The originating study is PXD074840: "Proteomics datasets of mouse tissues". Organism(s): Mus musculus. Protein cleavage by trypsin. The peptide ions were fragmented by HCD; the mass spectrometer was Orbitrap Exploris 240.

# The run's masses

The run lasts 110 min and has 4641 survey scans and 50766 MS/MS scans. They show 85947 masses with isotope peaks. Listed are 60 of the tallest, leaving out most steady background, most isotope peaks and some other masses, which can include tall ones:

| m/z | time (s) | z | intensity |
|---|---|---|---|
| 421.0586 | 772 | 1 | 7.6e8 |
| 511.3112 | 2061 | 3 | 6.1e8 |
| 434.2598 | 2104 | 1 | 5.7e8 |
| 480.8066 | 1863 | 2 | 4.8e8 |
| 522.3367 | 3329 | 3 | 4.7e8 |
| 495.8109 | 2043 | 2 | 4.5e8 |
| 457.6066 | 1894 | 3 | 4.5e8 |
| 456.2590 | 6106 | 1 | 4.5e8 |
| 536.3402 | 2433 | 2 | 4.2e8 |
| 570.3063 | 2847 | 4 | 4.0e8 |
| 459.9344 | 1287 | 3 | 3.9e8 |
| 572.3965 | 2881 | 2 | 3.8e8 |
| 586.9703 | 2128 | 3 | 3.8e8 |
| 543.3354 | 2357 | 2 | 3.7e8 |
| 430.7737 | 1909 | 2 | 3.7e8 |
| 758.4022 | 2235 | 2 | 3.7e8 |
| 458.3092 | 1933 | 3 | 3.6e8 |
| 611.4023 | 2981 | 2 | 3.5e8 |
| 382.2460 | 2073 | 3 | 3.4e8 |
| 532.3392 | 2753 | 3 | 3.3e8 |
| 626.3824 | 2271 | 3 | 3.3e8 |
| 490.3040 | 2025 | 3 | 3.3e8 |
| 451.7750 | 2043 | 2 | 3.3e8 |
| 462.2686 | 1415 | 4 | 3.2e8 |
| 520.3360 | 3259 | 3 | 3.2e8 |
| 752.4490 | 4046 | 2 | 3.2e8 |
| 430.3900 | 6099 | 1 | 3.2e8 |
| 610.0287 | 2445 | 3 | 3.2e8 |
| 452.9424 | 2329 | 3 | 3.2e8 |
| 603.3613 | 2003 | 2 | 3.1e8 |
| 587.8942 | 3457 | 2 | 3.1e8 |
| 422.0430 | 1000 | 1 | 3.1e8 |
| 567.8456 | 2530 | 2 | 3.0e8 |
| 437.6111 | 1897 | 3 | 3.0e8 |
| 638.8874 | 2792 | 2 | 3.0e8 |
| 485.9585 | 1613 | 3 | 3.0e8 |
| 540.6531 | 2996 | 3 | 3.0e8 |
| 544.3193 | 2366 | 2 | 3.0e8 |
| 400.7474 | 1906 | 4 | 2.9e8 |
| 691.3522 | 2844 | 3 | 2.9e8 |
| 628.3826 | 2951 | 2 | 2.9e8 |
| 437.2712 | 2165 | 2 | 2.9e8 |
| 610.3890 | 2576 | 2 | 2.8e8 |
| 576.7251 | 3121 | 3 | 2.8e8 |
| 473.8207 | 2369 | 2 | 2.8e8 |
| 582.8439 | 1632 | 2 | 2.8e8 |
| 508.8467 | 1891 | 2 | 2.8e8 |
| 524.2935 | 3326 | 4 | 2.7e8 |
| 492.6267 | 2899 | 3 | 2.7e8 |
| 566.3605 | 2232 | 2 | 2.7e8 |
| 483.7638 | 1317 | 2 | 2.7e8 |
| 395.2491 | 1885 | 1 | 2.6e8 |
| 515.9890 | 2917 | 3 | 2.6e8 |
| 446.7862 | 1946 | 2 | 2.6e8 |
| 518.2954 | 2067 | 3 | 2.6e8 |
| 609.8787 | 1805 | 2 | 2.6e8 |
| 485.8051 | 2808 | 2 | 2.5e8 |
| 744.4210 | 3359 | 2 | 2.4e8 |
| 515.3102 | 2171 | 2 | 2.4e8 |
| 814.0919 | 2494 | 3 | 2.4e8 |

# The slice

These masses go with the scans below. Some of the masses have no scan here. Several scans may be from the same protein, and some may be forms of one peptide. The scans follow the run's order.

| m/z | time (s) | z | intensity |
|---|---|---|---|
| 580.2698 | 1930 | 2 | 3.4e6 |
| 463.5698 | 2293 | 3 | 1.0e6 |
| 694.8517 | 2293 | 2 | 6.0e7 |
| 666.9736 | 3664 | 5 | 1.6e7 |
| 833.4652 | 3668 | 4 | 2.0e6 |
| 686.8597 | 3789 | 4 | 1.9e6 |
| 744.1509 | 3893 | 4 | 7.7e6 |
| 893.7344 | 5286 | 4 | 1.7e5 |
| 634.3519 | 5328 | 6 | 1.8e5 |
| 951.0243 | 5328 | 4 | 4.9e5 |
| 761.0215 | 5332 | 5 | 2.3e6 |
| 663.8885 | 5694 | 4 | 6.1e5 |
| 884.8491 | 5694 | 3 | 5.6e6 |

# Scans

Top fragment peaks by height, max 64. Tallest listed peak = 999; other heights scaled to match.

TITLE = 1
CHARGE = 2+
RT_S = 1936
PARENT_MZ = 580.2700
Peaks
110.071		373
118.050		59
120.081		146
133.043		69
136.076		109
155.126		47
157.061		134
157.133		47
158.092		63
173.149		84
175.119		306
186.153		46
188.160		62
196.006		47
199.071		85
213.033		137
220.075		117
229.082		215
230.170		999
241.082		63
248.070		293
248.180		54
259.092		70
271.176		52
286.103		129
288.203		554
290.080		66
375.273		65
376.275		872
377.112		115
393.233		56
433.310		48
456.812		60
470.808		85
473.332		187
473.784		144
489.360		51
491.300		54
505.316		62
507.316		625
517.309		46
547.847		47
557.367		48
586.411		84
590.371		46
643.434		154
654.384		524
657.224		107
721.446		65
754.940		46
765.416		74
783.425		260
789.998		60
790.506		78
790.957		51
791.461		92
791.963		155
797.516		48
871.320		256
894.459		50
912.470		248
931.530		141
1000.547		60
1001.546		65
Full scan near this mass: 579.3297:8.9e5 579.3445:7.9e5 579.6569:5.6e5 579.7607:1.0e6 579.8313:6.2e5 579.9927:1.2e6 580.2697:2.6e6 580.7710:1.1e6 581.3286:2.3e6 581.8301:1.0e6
Ion assignments: 376.28 = y1 +K(tmt); 507.32 = y2 +M; 654.38 = y3 +F; 783.43 = y4 +E; 912.47 = y5 +E; 248.07 = b2 +SC(cam); 377.11 = b3 +E; 765.42 = y4-H2O; 894.46 = y5-H2O; 220.08 = a2; 120.08 = imm F; 133.04 = imm C(cam); 230.17 = cleaved tag
Call: SC(cam)EEFMK(tmt)
P(correct): 0.98
Other possibilities: nothing close
From: Calbindin (Calb1, P12658)

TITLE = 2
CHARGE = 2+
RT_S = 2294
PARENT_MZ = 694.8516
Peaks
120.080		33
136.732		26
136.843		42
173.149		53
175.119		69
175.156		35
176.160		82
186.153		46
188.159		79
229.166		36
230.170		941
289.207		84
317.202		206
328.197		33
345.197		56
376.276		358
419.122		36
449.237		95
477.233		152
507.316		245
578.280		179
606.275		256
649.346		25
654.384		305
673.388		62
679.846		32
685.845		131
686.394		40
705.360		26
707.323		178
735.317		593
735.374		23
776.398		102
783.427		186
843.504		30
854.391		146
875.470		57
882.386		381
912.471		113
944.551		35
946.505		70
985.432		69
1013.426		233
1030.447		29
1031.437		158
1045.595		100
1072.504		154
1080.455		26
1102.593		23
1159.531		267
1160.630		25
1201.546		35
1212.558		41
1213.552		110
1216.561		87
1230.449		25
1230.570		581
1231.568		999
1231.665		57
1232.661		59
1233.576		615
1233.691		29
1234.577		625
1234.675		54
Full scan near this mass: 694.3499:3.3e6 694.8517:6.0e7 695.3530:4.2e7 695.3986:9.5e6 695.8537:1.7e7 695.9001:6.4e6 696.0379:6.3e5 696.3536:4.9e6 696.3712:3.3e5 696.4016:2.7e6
Compared with scan 1, the neutral mass is about 229.16 Da heavier. Shared peaks include scan 1's y1, y2, y3, y4 and y5. Shifted by that mass: that scan's b2 to 477.23, b3 to 606.28.
Ion assignments: 376.28 = y1 +K(tmt); 507.32 = y2 +M; 654.38 = y3 +F; 783.43 = y4 +E; 912.47 = y5 +E; 1072.50 = y6 +C(cam); 317.20 = b1 +(tmt)-S; 477.23 = b2 +C(cam); 606.28 = b3 +E; 735.32 = b4 +E; 882.39 = b5 +F; 1013.43 = b6 +M; 289.21 = a1; 449.24 = a2; 578.28 = a3; 707.32 = a4; 854.39 = a5; 985.43 = a6; 685.85 = parent-H2O²⁺; 419.12 = int(C(cam)EE); 120.08 = imm F; 230.17 = cleaved tag
Call: (tmt)-SC(cam)EEFMK(tmt)
P(correct): 0.99
Other possibilities: nothing close
From: Calbindin (Calb1, P12658)
Probable co-eluting peptide: (tmt)-DTTASAVAVGLR [z=2] - 175.12 = y1; 705.36 = b5; 776.40 = b6; 843.50 = y9; 875.47 = b7; 944.55 = y10; 946.51 = b8; 1045.60 = y11; 1102.59 = b10

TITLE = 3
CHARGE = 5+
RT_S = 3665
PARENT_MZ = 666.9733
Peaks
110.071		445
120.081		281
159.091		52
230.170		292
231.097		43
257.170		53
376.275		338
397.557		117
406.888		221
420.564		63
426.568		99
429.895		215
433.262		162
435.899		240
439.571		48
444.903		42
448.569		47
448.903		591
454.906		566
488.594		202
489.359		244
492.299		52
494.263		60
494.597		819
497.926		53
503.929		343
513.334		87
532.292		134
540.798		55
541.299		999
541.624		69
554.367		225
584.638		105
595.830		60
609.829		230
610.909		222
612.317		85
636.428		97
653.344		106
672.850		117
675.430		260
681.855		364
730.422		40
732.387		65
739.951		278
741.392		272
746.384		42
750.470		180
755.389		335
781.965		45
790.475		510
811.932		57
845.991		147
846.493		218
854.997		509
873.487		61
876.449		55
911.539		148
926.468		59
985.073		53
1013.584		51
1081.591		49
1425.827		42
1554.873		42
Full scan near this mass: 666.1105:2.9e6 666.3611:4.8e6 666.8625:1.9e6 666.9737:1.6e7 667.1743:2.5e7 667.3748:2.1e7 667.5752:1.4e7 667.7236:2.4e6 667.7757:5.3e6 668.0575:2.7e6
Ion assignments: 376.28 = y1 +K(tmt); 489.36 = y2 +L; 636.43 = y3 +F; 750.47 = y4 +N; 554.37 = y5²⁺ +K(tmt); 610.91 = y6²⁺ +L; 675.43 = y7²⁺ +E; 739.95 = y8²⁺ +E; 790.48 = y9²⁺ +T; 855.00 = y10²⁺ +E; 911.54 = y11²⁺ +I; 985.07 = y12²⁺ +F; 1013.58 = y13²⁺ +G; 433.26 = b3²⁺ +(tmt)-K(tmt)YD; 1081.59 = b5 +TD; 541.30 = b5²⁺; 609.83 = b6²⁺ +H; 406.89 = b6³⁺; 653.34 = b7²⁺ +S; 435.90 = b7³⁺; 681.86 = b8²⁺ +G; 454.91 = b8³⁺; 755.39 = b9²⁺ +F; 503.93 = b9³⁺; 811.93 = b10²⁺ +I; 541.62 = b10³⁺; 876.45 = b11²⁺ +E; 584.64 = b11³⁺; 781.97 = y9-NH3²⁺; 845.99 = y10-H2O²⁺; 532.29 = b5-H2O²⁺; 672.85 = b8-H2O²⁺; 746.38 = b9-H2O²⁺; 231.10 = int(ET); 110.07 = imm H; 120.08 = imm F; 230.17 = cleaved tag; 846.49 = y10-H2O²⁺ M+1
Call: (tmt)-K(tmt)YDTDHSGFIETEELK(tmt)NFLK(tmt)
P(correct): 0.99
Other possibilities: nothing close
From: Calbindin (Calb1, P12658)

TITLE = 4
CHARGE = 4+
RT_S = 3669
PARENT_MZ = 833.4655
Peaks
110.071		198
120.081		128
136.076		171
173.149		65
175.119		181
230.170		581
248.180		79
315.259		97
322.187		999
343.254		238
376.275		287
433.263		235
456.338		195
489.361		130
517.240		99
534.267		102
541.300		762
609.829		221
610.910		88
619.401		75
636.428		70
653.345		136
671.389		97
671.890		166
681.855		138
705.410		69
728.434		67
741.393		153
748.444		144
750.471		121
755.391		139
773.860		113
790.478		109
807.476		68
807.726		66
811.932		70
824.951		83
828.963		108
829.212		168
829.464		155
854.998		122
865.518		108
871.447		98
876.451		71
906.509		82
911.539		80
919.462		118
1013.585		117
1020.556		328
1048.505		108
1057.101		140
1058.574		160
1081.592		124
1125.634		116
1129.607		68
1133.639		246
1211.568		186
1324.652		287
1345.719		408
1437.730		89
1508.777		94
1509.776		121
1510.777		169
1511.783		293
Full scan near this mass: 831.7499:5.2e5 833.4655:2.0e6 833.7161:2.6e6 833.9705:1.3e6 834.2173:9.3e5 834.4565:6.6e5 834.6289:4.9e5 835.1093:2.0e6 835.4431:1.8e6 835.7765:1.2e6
The same neutral mass as scan 3, at another charge and at about the same time. Shared peaks include that scan's y2, y3, y4, y6²⁺, y9²⁺, y10²⁺, y11²⁺ and y13²⁺.
Ion assignments: 376.28 = y1 +K(tmt); 489.36 = y2 +L; 636.43 = y3 +F; 750.47 = y4 +N; 610.91 = y6²⁺ +LK(tmt); 790.48 = y9²⁺ +TEE; 855.00 = y10²⁺ +E; 911.54 = y11²⁺ +I; 1013.59 = y13²⁺ +GF; 1057.10 = y14²⁺ +S; 1125.63 = y15²⁺ +H; 865.52 = b3 +(tmt)-K(tmt)YD; 433.26 = b3²⁺; 1081.59 = b5 +TD; 541.30 = b5²⁺; 609.83 = b6²⁺ +H; 653.35 = b7²⁺ +S; 681.86 = b8²⁺ +G; 1509.78 = b9 +F; 755.39 = b9²⁺; 811.93 = b10²⁺ +I; 876.45 = b11²⁺ +E; 619.40 = y3-NH3; 828.96 = parent-H2O⁴⁺; 829.21 = parent-NH3⁴⁺; 110.07 = imm H; 120.08 = imm F; 136.08 = imm Y; 230.17 = cleaved tag; 829.46 = parent-NH3⁴⁺ M+1; 1510.78 = b9 M+1; 1511.78 = b9 M+2
Call: (tmt)-K(tmt)YDTDHSGFIETEELK(tmt)NFLK(tmt)
P(correct): 0.99
Other possibilities: nothing close
From: Calbindin (Calb1, P12658)

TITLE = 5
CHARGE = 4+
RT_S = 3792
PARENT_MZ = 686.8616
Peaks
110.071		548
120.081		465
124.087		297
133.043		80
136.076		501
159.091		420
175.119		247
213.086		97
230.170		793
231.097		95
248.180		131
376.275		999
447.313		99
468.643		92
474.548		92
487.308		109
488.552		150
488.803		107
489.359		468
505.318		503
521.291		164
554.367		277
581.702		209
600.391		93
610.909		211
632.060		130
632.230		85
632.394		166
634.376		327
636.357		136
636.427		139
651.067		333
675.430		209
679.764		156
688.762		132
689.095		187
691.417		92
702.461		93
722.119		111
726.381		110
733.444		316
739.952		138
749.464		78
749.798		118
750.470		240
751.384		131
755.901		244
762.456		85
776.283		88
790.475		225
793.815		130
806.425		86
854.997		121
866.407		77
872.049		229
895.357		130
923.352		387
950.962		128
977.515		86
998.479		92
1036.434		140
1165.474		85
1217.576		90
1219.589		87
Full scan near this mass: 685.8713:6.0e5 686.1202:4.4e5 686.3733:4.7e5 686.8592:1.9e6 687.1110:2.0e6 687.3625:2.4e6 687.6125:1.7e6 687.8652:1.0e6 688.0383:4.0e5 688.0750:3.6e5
Compared with scan 3, this peptide measures about 586.41 Da lighter. Recurring here: scan 3's y3, y4, y5²⁺, y6²⁺, y7²⁺, y8²⁺, y9²⁺ and y10²⁺.
Ion assignments: 376.28 = y1 +K(tmt); 489.36 = y2 +L; 636.43 = y3 +F; 750.47 = y4 +N; 554.37 = y5²⁺ +K(tmt); 610.91 = y6²⁺ +L; 675.43 = y7²⁺ +E; 739.95 = y8²⁺ +E; 790.48 = y9²⁺ +T; 855.00 = y10²⁺ +E; 632.23 = b5; 776.28 = b7 +SG; 923.35 = b8 +F; 1036.43 = b9 +I; 1165.47 = b10 +E; 733.44 = y4-NH3; 895.36 = a8; 213.09 = int(ET-H2O); 231.10 = int(ET); 600.39 = int(ELK(tmt)); 110.07 = imm H; 120.08 = imm F; 136.08 = imm Y; 230.17 = cleaved tag
Call: YDTDHSGFIETEELK(tmt)NFLK(tmt)
P(correct): 0.99
Other possibilities: nothing close
From: Calbindin (Calb1, P12658)

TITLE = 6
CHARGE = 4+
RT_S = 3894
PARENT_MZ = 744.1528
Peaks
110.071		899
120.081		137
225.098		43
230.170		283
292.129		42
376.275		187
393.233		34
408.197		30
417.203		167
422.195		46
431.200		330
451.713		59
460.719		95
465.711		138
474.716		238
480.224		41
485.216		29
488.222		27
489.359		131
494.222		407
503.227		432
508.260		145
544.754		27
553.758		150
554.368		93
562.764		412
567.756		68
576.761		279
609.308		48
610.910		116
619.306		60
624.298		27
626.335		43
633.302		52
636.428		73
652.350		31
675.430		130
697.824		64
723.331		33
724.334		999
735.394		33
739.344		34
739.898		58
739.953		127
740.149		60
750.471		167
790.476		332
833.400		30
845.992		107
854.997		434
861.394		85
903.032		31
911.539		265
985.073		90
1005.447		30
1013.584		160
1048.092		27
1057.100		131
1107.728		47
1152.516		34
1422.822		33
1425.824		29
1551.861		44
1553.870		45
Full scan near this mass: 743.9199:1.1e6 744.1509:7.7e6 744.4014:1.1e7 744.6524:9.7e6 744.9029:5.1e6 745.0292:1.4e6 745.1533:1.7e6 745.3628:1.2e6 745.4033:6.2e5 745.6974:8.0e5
Compared with scan 5, the neutral mass is about 229.16 Da heavier. Recurring here: scan 5's y3, y4, y5²⁺, y6²⁺, y7²⁺, y8²⁺, y9²⁺ and y10²⁺. Shifted by that mass: scan 5's b5 to 861.39, b7 to 1005.45, b8 to 1152.52.
Ion assignments: 376.28 = y1 +K(tmt); 489.36 = y2 +L; 636.43 = y3 +F; 750.47 = y4 +N; 1107.73 = y5 +K(tmt); 554.37 = y5²⁺; 610.91 = y6²⁺ +L; 675.43 = y7²⁺ +E; 739.95 = y8²⁺ +E; 790.48 = y9²⁺ +T; 855.00 = y10²⁺ +E; 911.54 = y11²⁺ +I; 985.07 = y12²⁺ +F; 1013.58 = y13²⁺ +G; 1057.10 = y14²⁺ +S; 393.23 = b1 +(tmt)-Y; 508.26 = b2 +D; 609.31 = b3 +T; 724.33 = b4 +D; 861.39 = b5 +H; 431.20 = b5²⁺; 474.72 = b6²⁺ +S; 1005.45 = b7 +G; 503.23 = b7²⁺; 1152.52 = b8 +F; 576.76 = b8²⁺; 633.30 = b9²⁺ +I; 697.82 = b10²⁺ +E; 845.99 = y10-H2O²⁺; 903.03 = y11-NH3²⁺; 1048.09 = y14-H2O²⁺; 422.20 = b5-H2O²⁺; 465.71 = b6-H2O²⁺; 494.22 = b7-H2O²⁺; 567.76 = b8-H2O²⁺; 624.30 = b9-H2O²⁺; 739.34 = b11-H2O²⁺; 833.40 = a5; 739.90 = parent-NH3⁴⁺; 225.10 = int(HS); 292.13 = int(SGF); 110.07 = imm H; 120.08 = imm F; 230.17 = cleaved tag; 740.15 = parent-NH3⁴⁺ M+1
Call: (tmt)-YDTDHSGFIETEELK(tmt)NFLK(tmt)
P(correct): 0.99
Other possibilities: nothing close
From: Calbindin (Calb1, P12658)

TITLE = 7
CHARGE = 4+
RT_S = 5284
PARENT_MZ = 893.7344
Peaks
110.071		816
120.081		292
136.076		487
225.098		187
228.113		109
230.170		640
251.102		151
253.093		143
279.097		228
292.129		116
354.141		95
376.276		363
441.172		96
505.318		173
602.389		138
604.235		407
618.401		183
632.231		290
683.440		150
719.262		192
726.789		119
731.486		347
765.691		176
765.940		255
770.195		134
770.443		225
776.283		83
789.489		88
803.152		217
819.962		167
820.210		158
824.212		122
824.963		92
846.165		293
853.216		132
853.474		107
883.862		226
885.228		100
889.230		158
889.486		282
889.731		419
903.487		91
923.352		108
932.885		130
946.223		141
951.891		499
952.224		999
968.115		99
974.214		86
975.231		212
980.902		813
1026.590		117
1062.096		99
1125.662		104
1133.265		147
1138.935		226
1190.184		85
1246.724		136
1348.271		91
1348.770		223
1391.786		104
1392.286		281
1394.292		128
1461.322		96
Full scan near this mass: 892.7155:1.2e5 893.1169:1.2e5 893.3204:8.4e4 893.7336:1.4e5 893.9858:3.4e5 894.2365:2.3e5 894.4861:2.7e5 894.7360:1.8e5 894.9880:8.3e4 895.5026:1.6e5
Relative to scan 5, this peptide measures about 827.49 Da heavier. Recurring here: that scan's b5, b7, b8 and y1. Moved by the same mass, divided by the ion's charge: that scan's y5²⁺ to 968.12 (y10²⁺ here).
Ion assignments: 376.28 = y1 +K(tmt); 505.32 = y2 +E; 618.40 = y3 +L; 731.49 = y4 +L; 602.39 = y6²⁺ +K(tmt)D; 789.49 = y9²⁺ +NFL; 968.12 = y10²⁺ +K(tmt); 683.44 = y11³⁺ +L; 803.15 = y14³⁺ +TEE; 846.17 = y15³⁺ +E; 883.86 = y16³⁺ +I; 932.89 = y17³⁺ +F; 951.89 = y18³⁺ +G; 980.90 = y19³⁺ +S; 1026.59 = y20³⁺ +H; 824.21 = y22⁴⁺ +TD; 279.10 = b2 +YD; 632.23 = b5 +TDH; 719.26 = b6 +S; 776.28 = b7 +G; 923.35 = b8 +F; 251.10 = a2; 604.24 = a5; 889.23 = parent-H2O⁴⁺; 225.10 = int(HS); 253.09 = int(DH); 292.13 = int(SGF); 354.14 = int(TDH); 441.17 = int(TDHS); 110.07 = imm H; 120.08 = imm F; 136.08 = imm Y; 230.17 = cleaved tag; 889.49 = parent-H2O⁴⁺ M+1; 889.73 = parent-H2O⁴⁺ M+2; 952.22 = y18³⁺ M+1
Call: YDTDHSGFIETEELK(tmt)NFLK(tmt)DLLEK(tmt)
P(correct): 0.99
Other possibilities: nothing close
From: Calbindin (Calb1, P12658)

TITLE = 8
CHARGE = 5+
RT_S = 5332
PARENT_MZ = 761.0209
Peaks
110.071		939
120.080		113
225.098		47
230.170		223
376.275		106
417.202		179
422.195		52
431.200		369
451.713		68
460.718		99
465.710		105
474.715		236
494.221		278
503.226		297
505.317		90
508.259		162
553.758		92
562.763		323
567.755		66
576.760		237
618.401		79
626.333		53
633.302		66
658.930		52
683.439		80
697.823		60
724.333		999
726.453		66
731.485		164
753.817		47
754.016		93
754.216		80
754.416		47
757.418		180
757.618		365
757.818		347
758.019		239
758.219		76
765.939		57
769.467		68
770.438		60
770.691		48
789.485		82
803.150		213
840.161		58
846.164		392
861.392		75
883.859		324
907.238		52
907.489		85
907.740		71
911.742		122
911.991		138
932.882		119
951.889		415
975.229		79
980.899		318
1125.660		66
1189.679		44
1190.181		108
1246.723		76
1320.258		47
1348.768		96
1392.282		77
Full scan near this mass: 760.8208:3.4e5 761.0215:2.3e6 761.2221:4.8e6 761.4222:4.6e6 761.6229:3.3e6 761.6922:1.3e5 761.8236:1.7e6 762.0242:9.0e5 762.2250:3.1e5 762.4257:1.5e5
Compared with scan 7, the neutral mass is about 229.16 Da heavier. Shared peaks include that scan's y9²⁺, y11³⁺, y14³⁺, y15³⁺, y16³⁺, y17³⁺, y18³⁺ and y19³⁺. Shifted by that mass: scan 7's b2 to 508.26, b5 to 861.39.
Ion assignments: 376.28 = y1 +K(tmt); 505.32 = y2 +E; 618.40 = y3 +L; 731.49 = y4 +L; 658.93 = y7²⁺ +LK(tmt)D; 789.49 = y9²⁺ +NF; 683.44 = y11³⁺ +LK(tmt); 726.45 = y12³⁺ +E; 769.47 = y13³⁺ +E; 803.15 = y14³⁺ +T; 846.16 = y15³⁺ +E; 883.86 = y16³⁺ +I; 932.88 = y17³⁺ +F; 951.89 = y18³⁺ +G; 980.90 = y19³⁺ +S; 508.26 = b2 +(tmt)-YD; 724.33 = b4 +TD; 861.39 = b5 +H; 431.20 = b5²⁺; 474.72 = b6²⁺ +S; 503.23 = b7²⁺ +G; 576.76 = b8²⁺ +F; 633.30 = b9²⁺ +I; 697.82 = b10²⁺ +E; 422.20 = b5-H2O²⁺; 465.71 = b6-H2O²⁺; 494.22 = b7-H2O²⁺; 567.76 = b8-H2O²⁺; 757.42 = parent-H2O⁵⁺; 757.62 = parent-NH3⁵⁺; 225.10 = int(HS); 110.07 = imm H; 120.08 = imm F; 230.17 = cleaved tag; 757.82 = parent-NH3⁵⁺ M+1; 758.02 = parent-NH3⁵⁺ M+2; 758.22 = parent-NH3⁵⁺ M+3
Call: (tmt)-YDTDHSGFIETEELK(tmt)NFLK(tmt)DLLEK(tmt)
P(correct): 0.99
Other possibilities: nothing close
From: Calbindin (Calb1, P12658)

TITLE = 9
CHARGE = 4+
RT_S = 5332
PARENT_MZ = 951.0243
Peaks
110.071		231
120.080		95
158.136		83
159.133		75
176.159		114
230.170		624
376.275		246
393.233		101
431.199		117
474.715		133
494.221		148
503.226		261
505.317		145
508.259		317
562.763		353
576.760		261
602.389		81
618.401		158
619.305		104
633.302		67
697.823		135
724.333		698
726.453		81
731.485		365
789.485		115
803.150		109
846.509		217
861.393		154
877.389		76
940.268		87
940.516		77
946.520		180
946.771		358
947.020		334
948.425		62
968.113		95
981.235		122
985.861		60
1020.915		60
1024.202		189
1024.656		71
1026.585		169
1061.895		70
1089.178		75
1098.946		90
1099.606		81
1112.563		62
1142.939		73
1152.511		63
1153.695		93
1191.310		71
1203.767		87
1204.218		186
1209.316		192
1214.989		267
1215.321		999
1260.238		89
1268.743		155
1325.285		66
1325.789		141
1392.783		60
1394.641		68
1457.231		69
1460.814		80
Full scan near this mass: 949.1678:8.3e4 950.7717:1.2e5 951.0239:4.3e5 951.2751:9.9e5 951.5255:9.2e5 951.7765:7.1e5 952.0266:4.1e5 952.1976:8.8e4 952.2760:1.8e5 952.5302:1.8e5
Same neutral mass as scan 8, in a different charge state and at about the same time. Shared peaks include that scan's b10²⁺, y1, y2, y3, y4, y9²⁺, y12³⁺ and y14³⁺.
Ion assignments: 376.28 = y1 +K(tmt); 505.32 = y2 +E; 618.40 = y3 +L; 731.49 = y4 +L; 846.51 = y5 +D; 1203.77 = y6 +K(tmt); 602.39 = y6²⁺; 789.49 = y9²⁺ +NFL; 968.11 = y10²⁺ +K(tmt); 1024.66 = y11²⁺ +L; 1089.18 = y12²⁺ +E; 726.45 = y12³⁺; 1153.70 = y13²⁺ +E; 1204.22 = y14²⁺ +T; 803.15 = y14³⁺; 1268.74 = y15²⁺ +E; 1325.29 = y16²⁺ +I; 1026.59 = y20³⁺; 393.23 = b1 +(tmt)-Y; 508.26 = b2 +D; 724.33 = b4 +TD; 861.39 = b5 +H; 431.20 = b5²⁺; 948.43 = b6 +S; 474.72 = b6²⁺; 503.23 = b7²⁺ +G; 1152.51 = b8 +F; 576.76 = b8²⁺; 633.30 = b9²⁺ +I; 1394.64 = b10 +E; 697.82 = b10²⁺; 877.39 = b13²⁺ +TEE; 1112.56 = b15²⁺ +LK(tmt); 985.86 = b19³⁺; 1024.20 = b20³⁺ +D; 1061.90 = b21³⁺ +L; 1260.24 = y15-NH3²⁺; 494.22 = b7-H2O²⁺; 946.52 = parent-H2O⁴⁺; 946.77 = parent-NH3⁴⁺; 110.07 = imm H; 120.08 = imm F; 230.17 = cleaved tag; 947.02 = parent-NH3⁴⁺ M+1; 1325.79 = y16²⁺ M+1
Call: (tmt)-YDTDHSGFIETEELK(tmt)NFLK(tmt)DLLEK(tmt)
P(correct): 0.99
Other possibilities: nothing close
From: Calbindin (Calb1, P12658)

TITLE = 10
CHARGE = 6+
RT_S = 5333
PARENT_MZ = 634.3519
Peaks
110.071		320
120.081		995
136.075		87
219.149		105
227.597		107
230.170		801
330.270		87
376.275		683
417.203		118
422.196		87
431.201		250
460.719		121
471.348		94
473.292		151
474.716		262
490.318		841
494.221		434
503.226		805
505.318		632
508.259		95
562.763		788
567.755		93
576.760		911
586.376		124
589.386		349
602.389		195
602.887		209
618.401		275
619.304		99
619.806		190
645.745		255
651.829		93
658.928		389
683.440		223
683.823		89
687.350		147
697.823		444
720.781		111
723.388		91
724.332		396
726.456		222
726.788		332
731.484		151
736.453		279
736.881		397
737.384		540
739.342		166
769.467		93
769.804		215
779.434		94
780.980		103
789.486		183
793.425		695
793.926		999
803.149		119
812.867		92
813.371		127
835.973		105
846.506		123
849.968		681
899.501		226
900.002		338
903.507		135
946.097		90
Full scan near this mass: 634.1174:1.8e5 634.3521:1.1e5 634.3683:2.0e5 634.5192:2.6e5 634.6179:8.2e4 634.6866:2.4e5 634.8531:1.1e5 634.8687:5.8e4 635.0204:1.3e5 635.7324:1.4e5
Same neutral mass as scan 9, in a different charge state and at about the same time. The peaks in common include that scan's y2, y3, y4, y5, y6²⁺, y9²⁺, y12³⁺ and y14³⁺.
Ion assignments: 376.28 = y1 +K(tmt); 505.32 = y2 +E; 618.40 = y3 +L; 731.48 = y4 +L; 846.51 = y5 +D; 602.39 = y6²⁺ +K(tmt); 658.93 = y7²⁺ +L; 789.49 = y9²⁺ +NF; 645.75 = y10³⁺ +K(tmt); 683.44 = y11³⁺ +L; 726.46 = y12³⁺ +E; 769.47 = y13³⁺ +E; 803.15 = y14³⁺ +T; 508.26 = b2 +(tmt)-YD; 724.33 = b4 +TD; 431.20 = b5²⁺ +H; 474.72 = b6²⁺ +S; 503.23 = b7²⁺ +G; 576.76 = b8²⁺ +F; 697.82 = b10²⁺ +IE; 812.87 = b12²⁺ +TE; 422.20 = b5-H2O²⁺; 494.22 = b7-H2O²⁺; 567.76 = b8-H2O²⁺; 739.34 = b11-H2O²⁺; 471.35 = int(LK(tmt)); 473.29 = int(K(tmt)D); 586.38 = int(LK(tmt)D); 110.07 = imm H; 120.08 = imm F; 136.08 = imm Y; 230.17 = cleaved tag; 602.89 = y6²⁺ M+1; 726.79 = y12³⁺ M+1; 769.80 = y13³⁺ M+1; 813.37 = b12²⁺ M+1
Call: (tmt)-YDTDHSGFIETEELK(tmt)NFLK(tmt)DLLEK(tmt)
P(correct): 0.99
Other possibilities: nothing close
From: Calbindin (Calb1, P12658)

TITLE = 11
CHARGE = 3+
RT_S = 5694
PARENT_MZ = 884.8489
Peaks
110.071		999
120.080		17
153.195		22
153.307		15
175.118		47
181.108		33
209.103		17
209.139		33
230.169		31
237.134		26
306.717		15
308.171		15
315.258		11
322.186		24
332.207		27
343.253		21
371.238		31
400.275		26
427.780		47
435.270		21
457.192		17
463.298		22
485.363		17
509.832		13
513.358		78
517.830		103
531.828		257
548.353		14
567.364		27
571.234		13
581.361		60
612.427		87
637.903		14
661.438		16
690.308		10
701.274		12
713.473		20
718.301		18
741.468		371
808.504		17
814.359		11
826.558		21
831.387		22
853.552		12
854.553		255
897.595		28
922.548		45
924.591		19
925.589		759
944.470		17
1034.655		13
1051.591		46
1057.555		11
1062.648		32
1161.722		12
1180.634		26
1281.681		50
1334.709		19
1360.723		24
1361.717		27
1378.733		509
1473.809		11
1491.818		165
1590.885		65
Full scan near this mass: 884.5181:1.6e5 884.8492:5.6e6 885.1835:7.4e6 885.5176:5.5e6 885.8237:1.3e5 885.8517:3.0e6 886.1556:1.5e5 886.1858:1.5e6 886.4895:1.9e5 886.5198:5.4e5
Ion assignments: 175.12 = y1 +R; 322.19 = y2 +F; 435.27 = y3 +L; 548.35 = y4 +L; 661.44 = y5 +L; 808.50 = y6 +F; 922.55 = y7 +N; 1051.59 = y8 +E; 1180.63 = y9 +E; 1281.68 = y10 +T; 1378.73 = y11 +P; 1491.82 = y12 +L; 1590.89 = y13 +V; 343.25 = b1 +(tmt)-I; 400.28 = b2 +G; 513.36 = b3 +I; 612.43 = b4 +V; 741.47 = b5 +E; 854.55 = b6 +L; 925.59 = b7 +A; 1062.65 = b8 +H; 531.83 = b8²⁺; 1161.72 = b9 +V; 581.36 = b9²⁺; 637.90 = b10²⁺ +L; 1360.72 = y11-H2O; 1361.72 = y11-NH3; 1473.81 = y12-H2O; 315.26 = a1; 485.36 = a3; 713.47 = a5; 826.56 = a6; 897.60 = a7; 1034.66 = a8; 181.11 = int(AH-CO); 209.10 = int(AH); 209.14 = int(HV-CO); 237.13 = int(HV); 308.17 = int(AHV); 457.19 = int(PTEE); 571.23 = int(PTEEN); 718.30 = int(PTEENF); 110.07 = imm H; 120.08 = imm F; 230.17 = cleaved tag
Call: (tmt)-IGIVELAHVLPTEENFLLLFR
P(correct): 0.99
Other possibilities: nothing close
From: Calbindin (Calb1, P12658)

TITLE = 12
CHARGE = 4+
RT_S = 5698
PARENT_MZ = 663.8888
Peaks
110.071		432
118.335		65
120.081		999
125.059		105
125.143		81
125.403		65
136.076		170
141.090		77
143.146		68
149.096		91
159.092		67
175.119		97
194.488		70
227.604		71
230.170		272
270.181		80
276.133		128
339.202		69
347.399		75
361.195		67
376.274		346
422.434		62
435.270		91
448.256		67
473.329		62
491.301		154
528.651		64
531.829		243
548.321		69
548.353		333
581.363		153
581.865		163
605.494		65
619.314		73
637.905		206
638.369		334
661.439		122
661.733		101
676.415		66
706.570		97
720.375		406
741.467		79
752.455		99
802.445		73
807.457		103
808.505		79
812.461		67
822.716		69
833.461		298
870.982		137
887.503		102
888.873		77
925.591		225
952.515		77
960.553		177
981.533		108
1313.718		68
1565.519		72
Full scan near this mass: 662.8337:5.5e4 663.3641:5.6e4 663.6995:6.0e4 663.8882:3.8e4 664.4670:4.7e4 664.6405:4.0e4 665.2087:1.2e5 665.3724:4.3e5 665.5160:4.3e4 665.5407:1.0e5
The same neutral mass as scan 11, in a different charge state and at about the same time. Recurring here: scan 11's b8²⁺, b9²⁺, b10²⁺, y1, y3, y4, y5 and y6.
Ion assignments: 175.12 = y1 +R; 435.27 = y3 +LF; 548.35 = y4 +L; 661.44 = y5 +L; 808.51 = y6 +F; 741.47 = b5; 925.59 = b7 +LA; 531.83 = b8²⁺ +H; 581.36 = b9²⁺ +V; 637.91 = b10²⁺ +L; 270.18 = int(GIV); 110.07 = imm H; 120.08 = imm F; 230.17 = cleaved tag; 581.87 = b9²⁺ M+1
Call: (tmt)-IGIVELAHVLPTEENFLLLFR
P(correct): 0.99
Other possibilities: nothing close
From: Calbindin (Calb1, P12658)

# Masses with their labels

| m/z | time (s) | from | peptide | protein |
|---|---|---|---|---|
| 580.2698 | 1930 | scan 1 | SC(cam)EEFMK(tmt) | Calb1 |
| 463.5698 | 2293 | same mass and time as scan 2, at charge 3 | (tmt)-SC(cam)EEFMK(tmt) | Calb1 |
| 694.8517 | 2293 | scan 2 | (tmt)-SC(cam)EEFMK(tmt) | Calb1 |
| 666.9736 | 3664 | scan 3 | (tmt)-K(tmt)YDTDHSGFIETEELK(tmt)NFLK(tmt) | Calb1 |
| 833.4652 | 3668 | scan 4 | (tmt)-K(tmt)YDTDHSGFIETEELK(tmt)NFLK(tmt) | Calb1 |
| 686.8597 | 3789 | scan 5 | YDTDHSGFIETEELK(tmt)NFLK(tmt) | Calb1 |
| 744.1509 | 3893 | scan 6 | (tmt)-YDTDHSGFIETEELK(tmt)NFLK(tmt) | Calb1 |
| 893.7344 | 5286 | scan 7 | YDTDHSGFIETEELK(tmt)NFLK(tmt)DLLEK(tmt) | Calb1 |
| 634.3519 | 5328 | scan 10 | (tmt)-YDTDHSGFIETEELK(tmt)NFLK(tmt)DLLEK(tmt) | Calb1 |
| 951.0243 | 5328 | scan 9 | (tmt)-YDTDHSGFIETEELK(tmt)NFLK(tmt)DLLEK(tmt) | Calb1 |
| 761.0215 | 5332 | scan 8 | (tmt)-YDTDHSGFIETEELK(tmt)NFLK(tmt)DLLEK(tmt) | Calb1 |
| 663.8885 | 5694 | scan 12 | (tmt)-IGIVELAHVLPTEENFLLLFR | Calb1 |
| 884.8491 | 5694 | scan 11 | (tmt)-IGIVELAHVLPTEENFLLLFR | Calb1 |

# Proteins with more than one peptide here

- Scans 1, 2, 3, 4, 5, 6, 7, 8, 9, 10, 11 and 12: 5 peptides of Calbindin (Calb1, P12658). These scans cover residues 73-93, 99-105 and 109-133 of its 261 residues.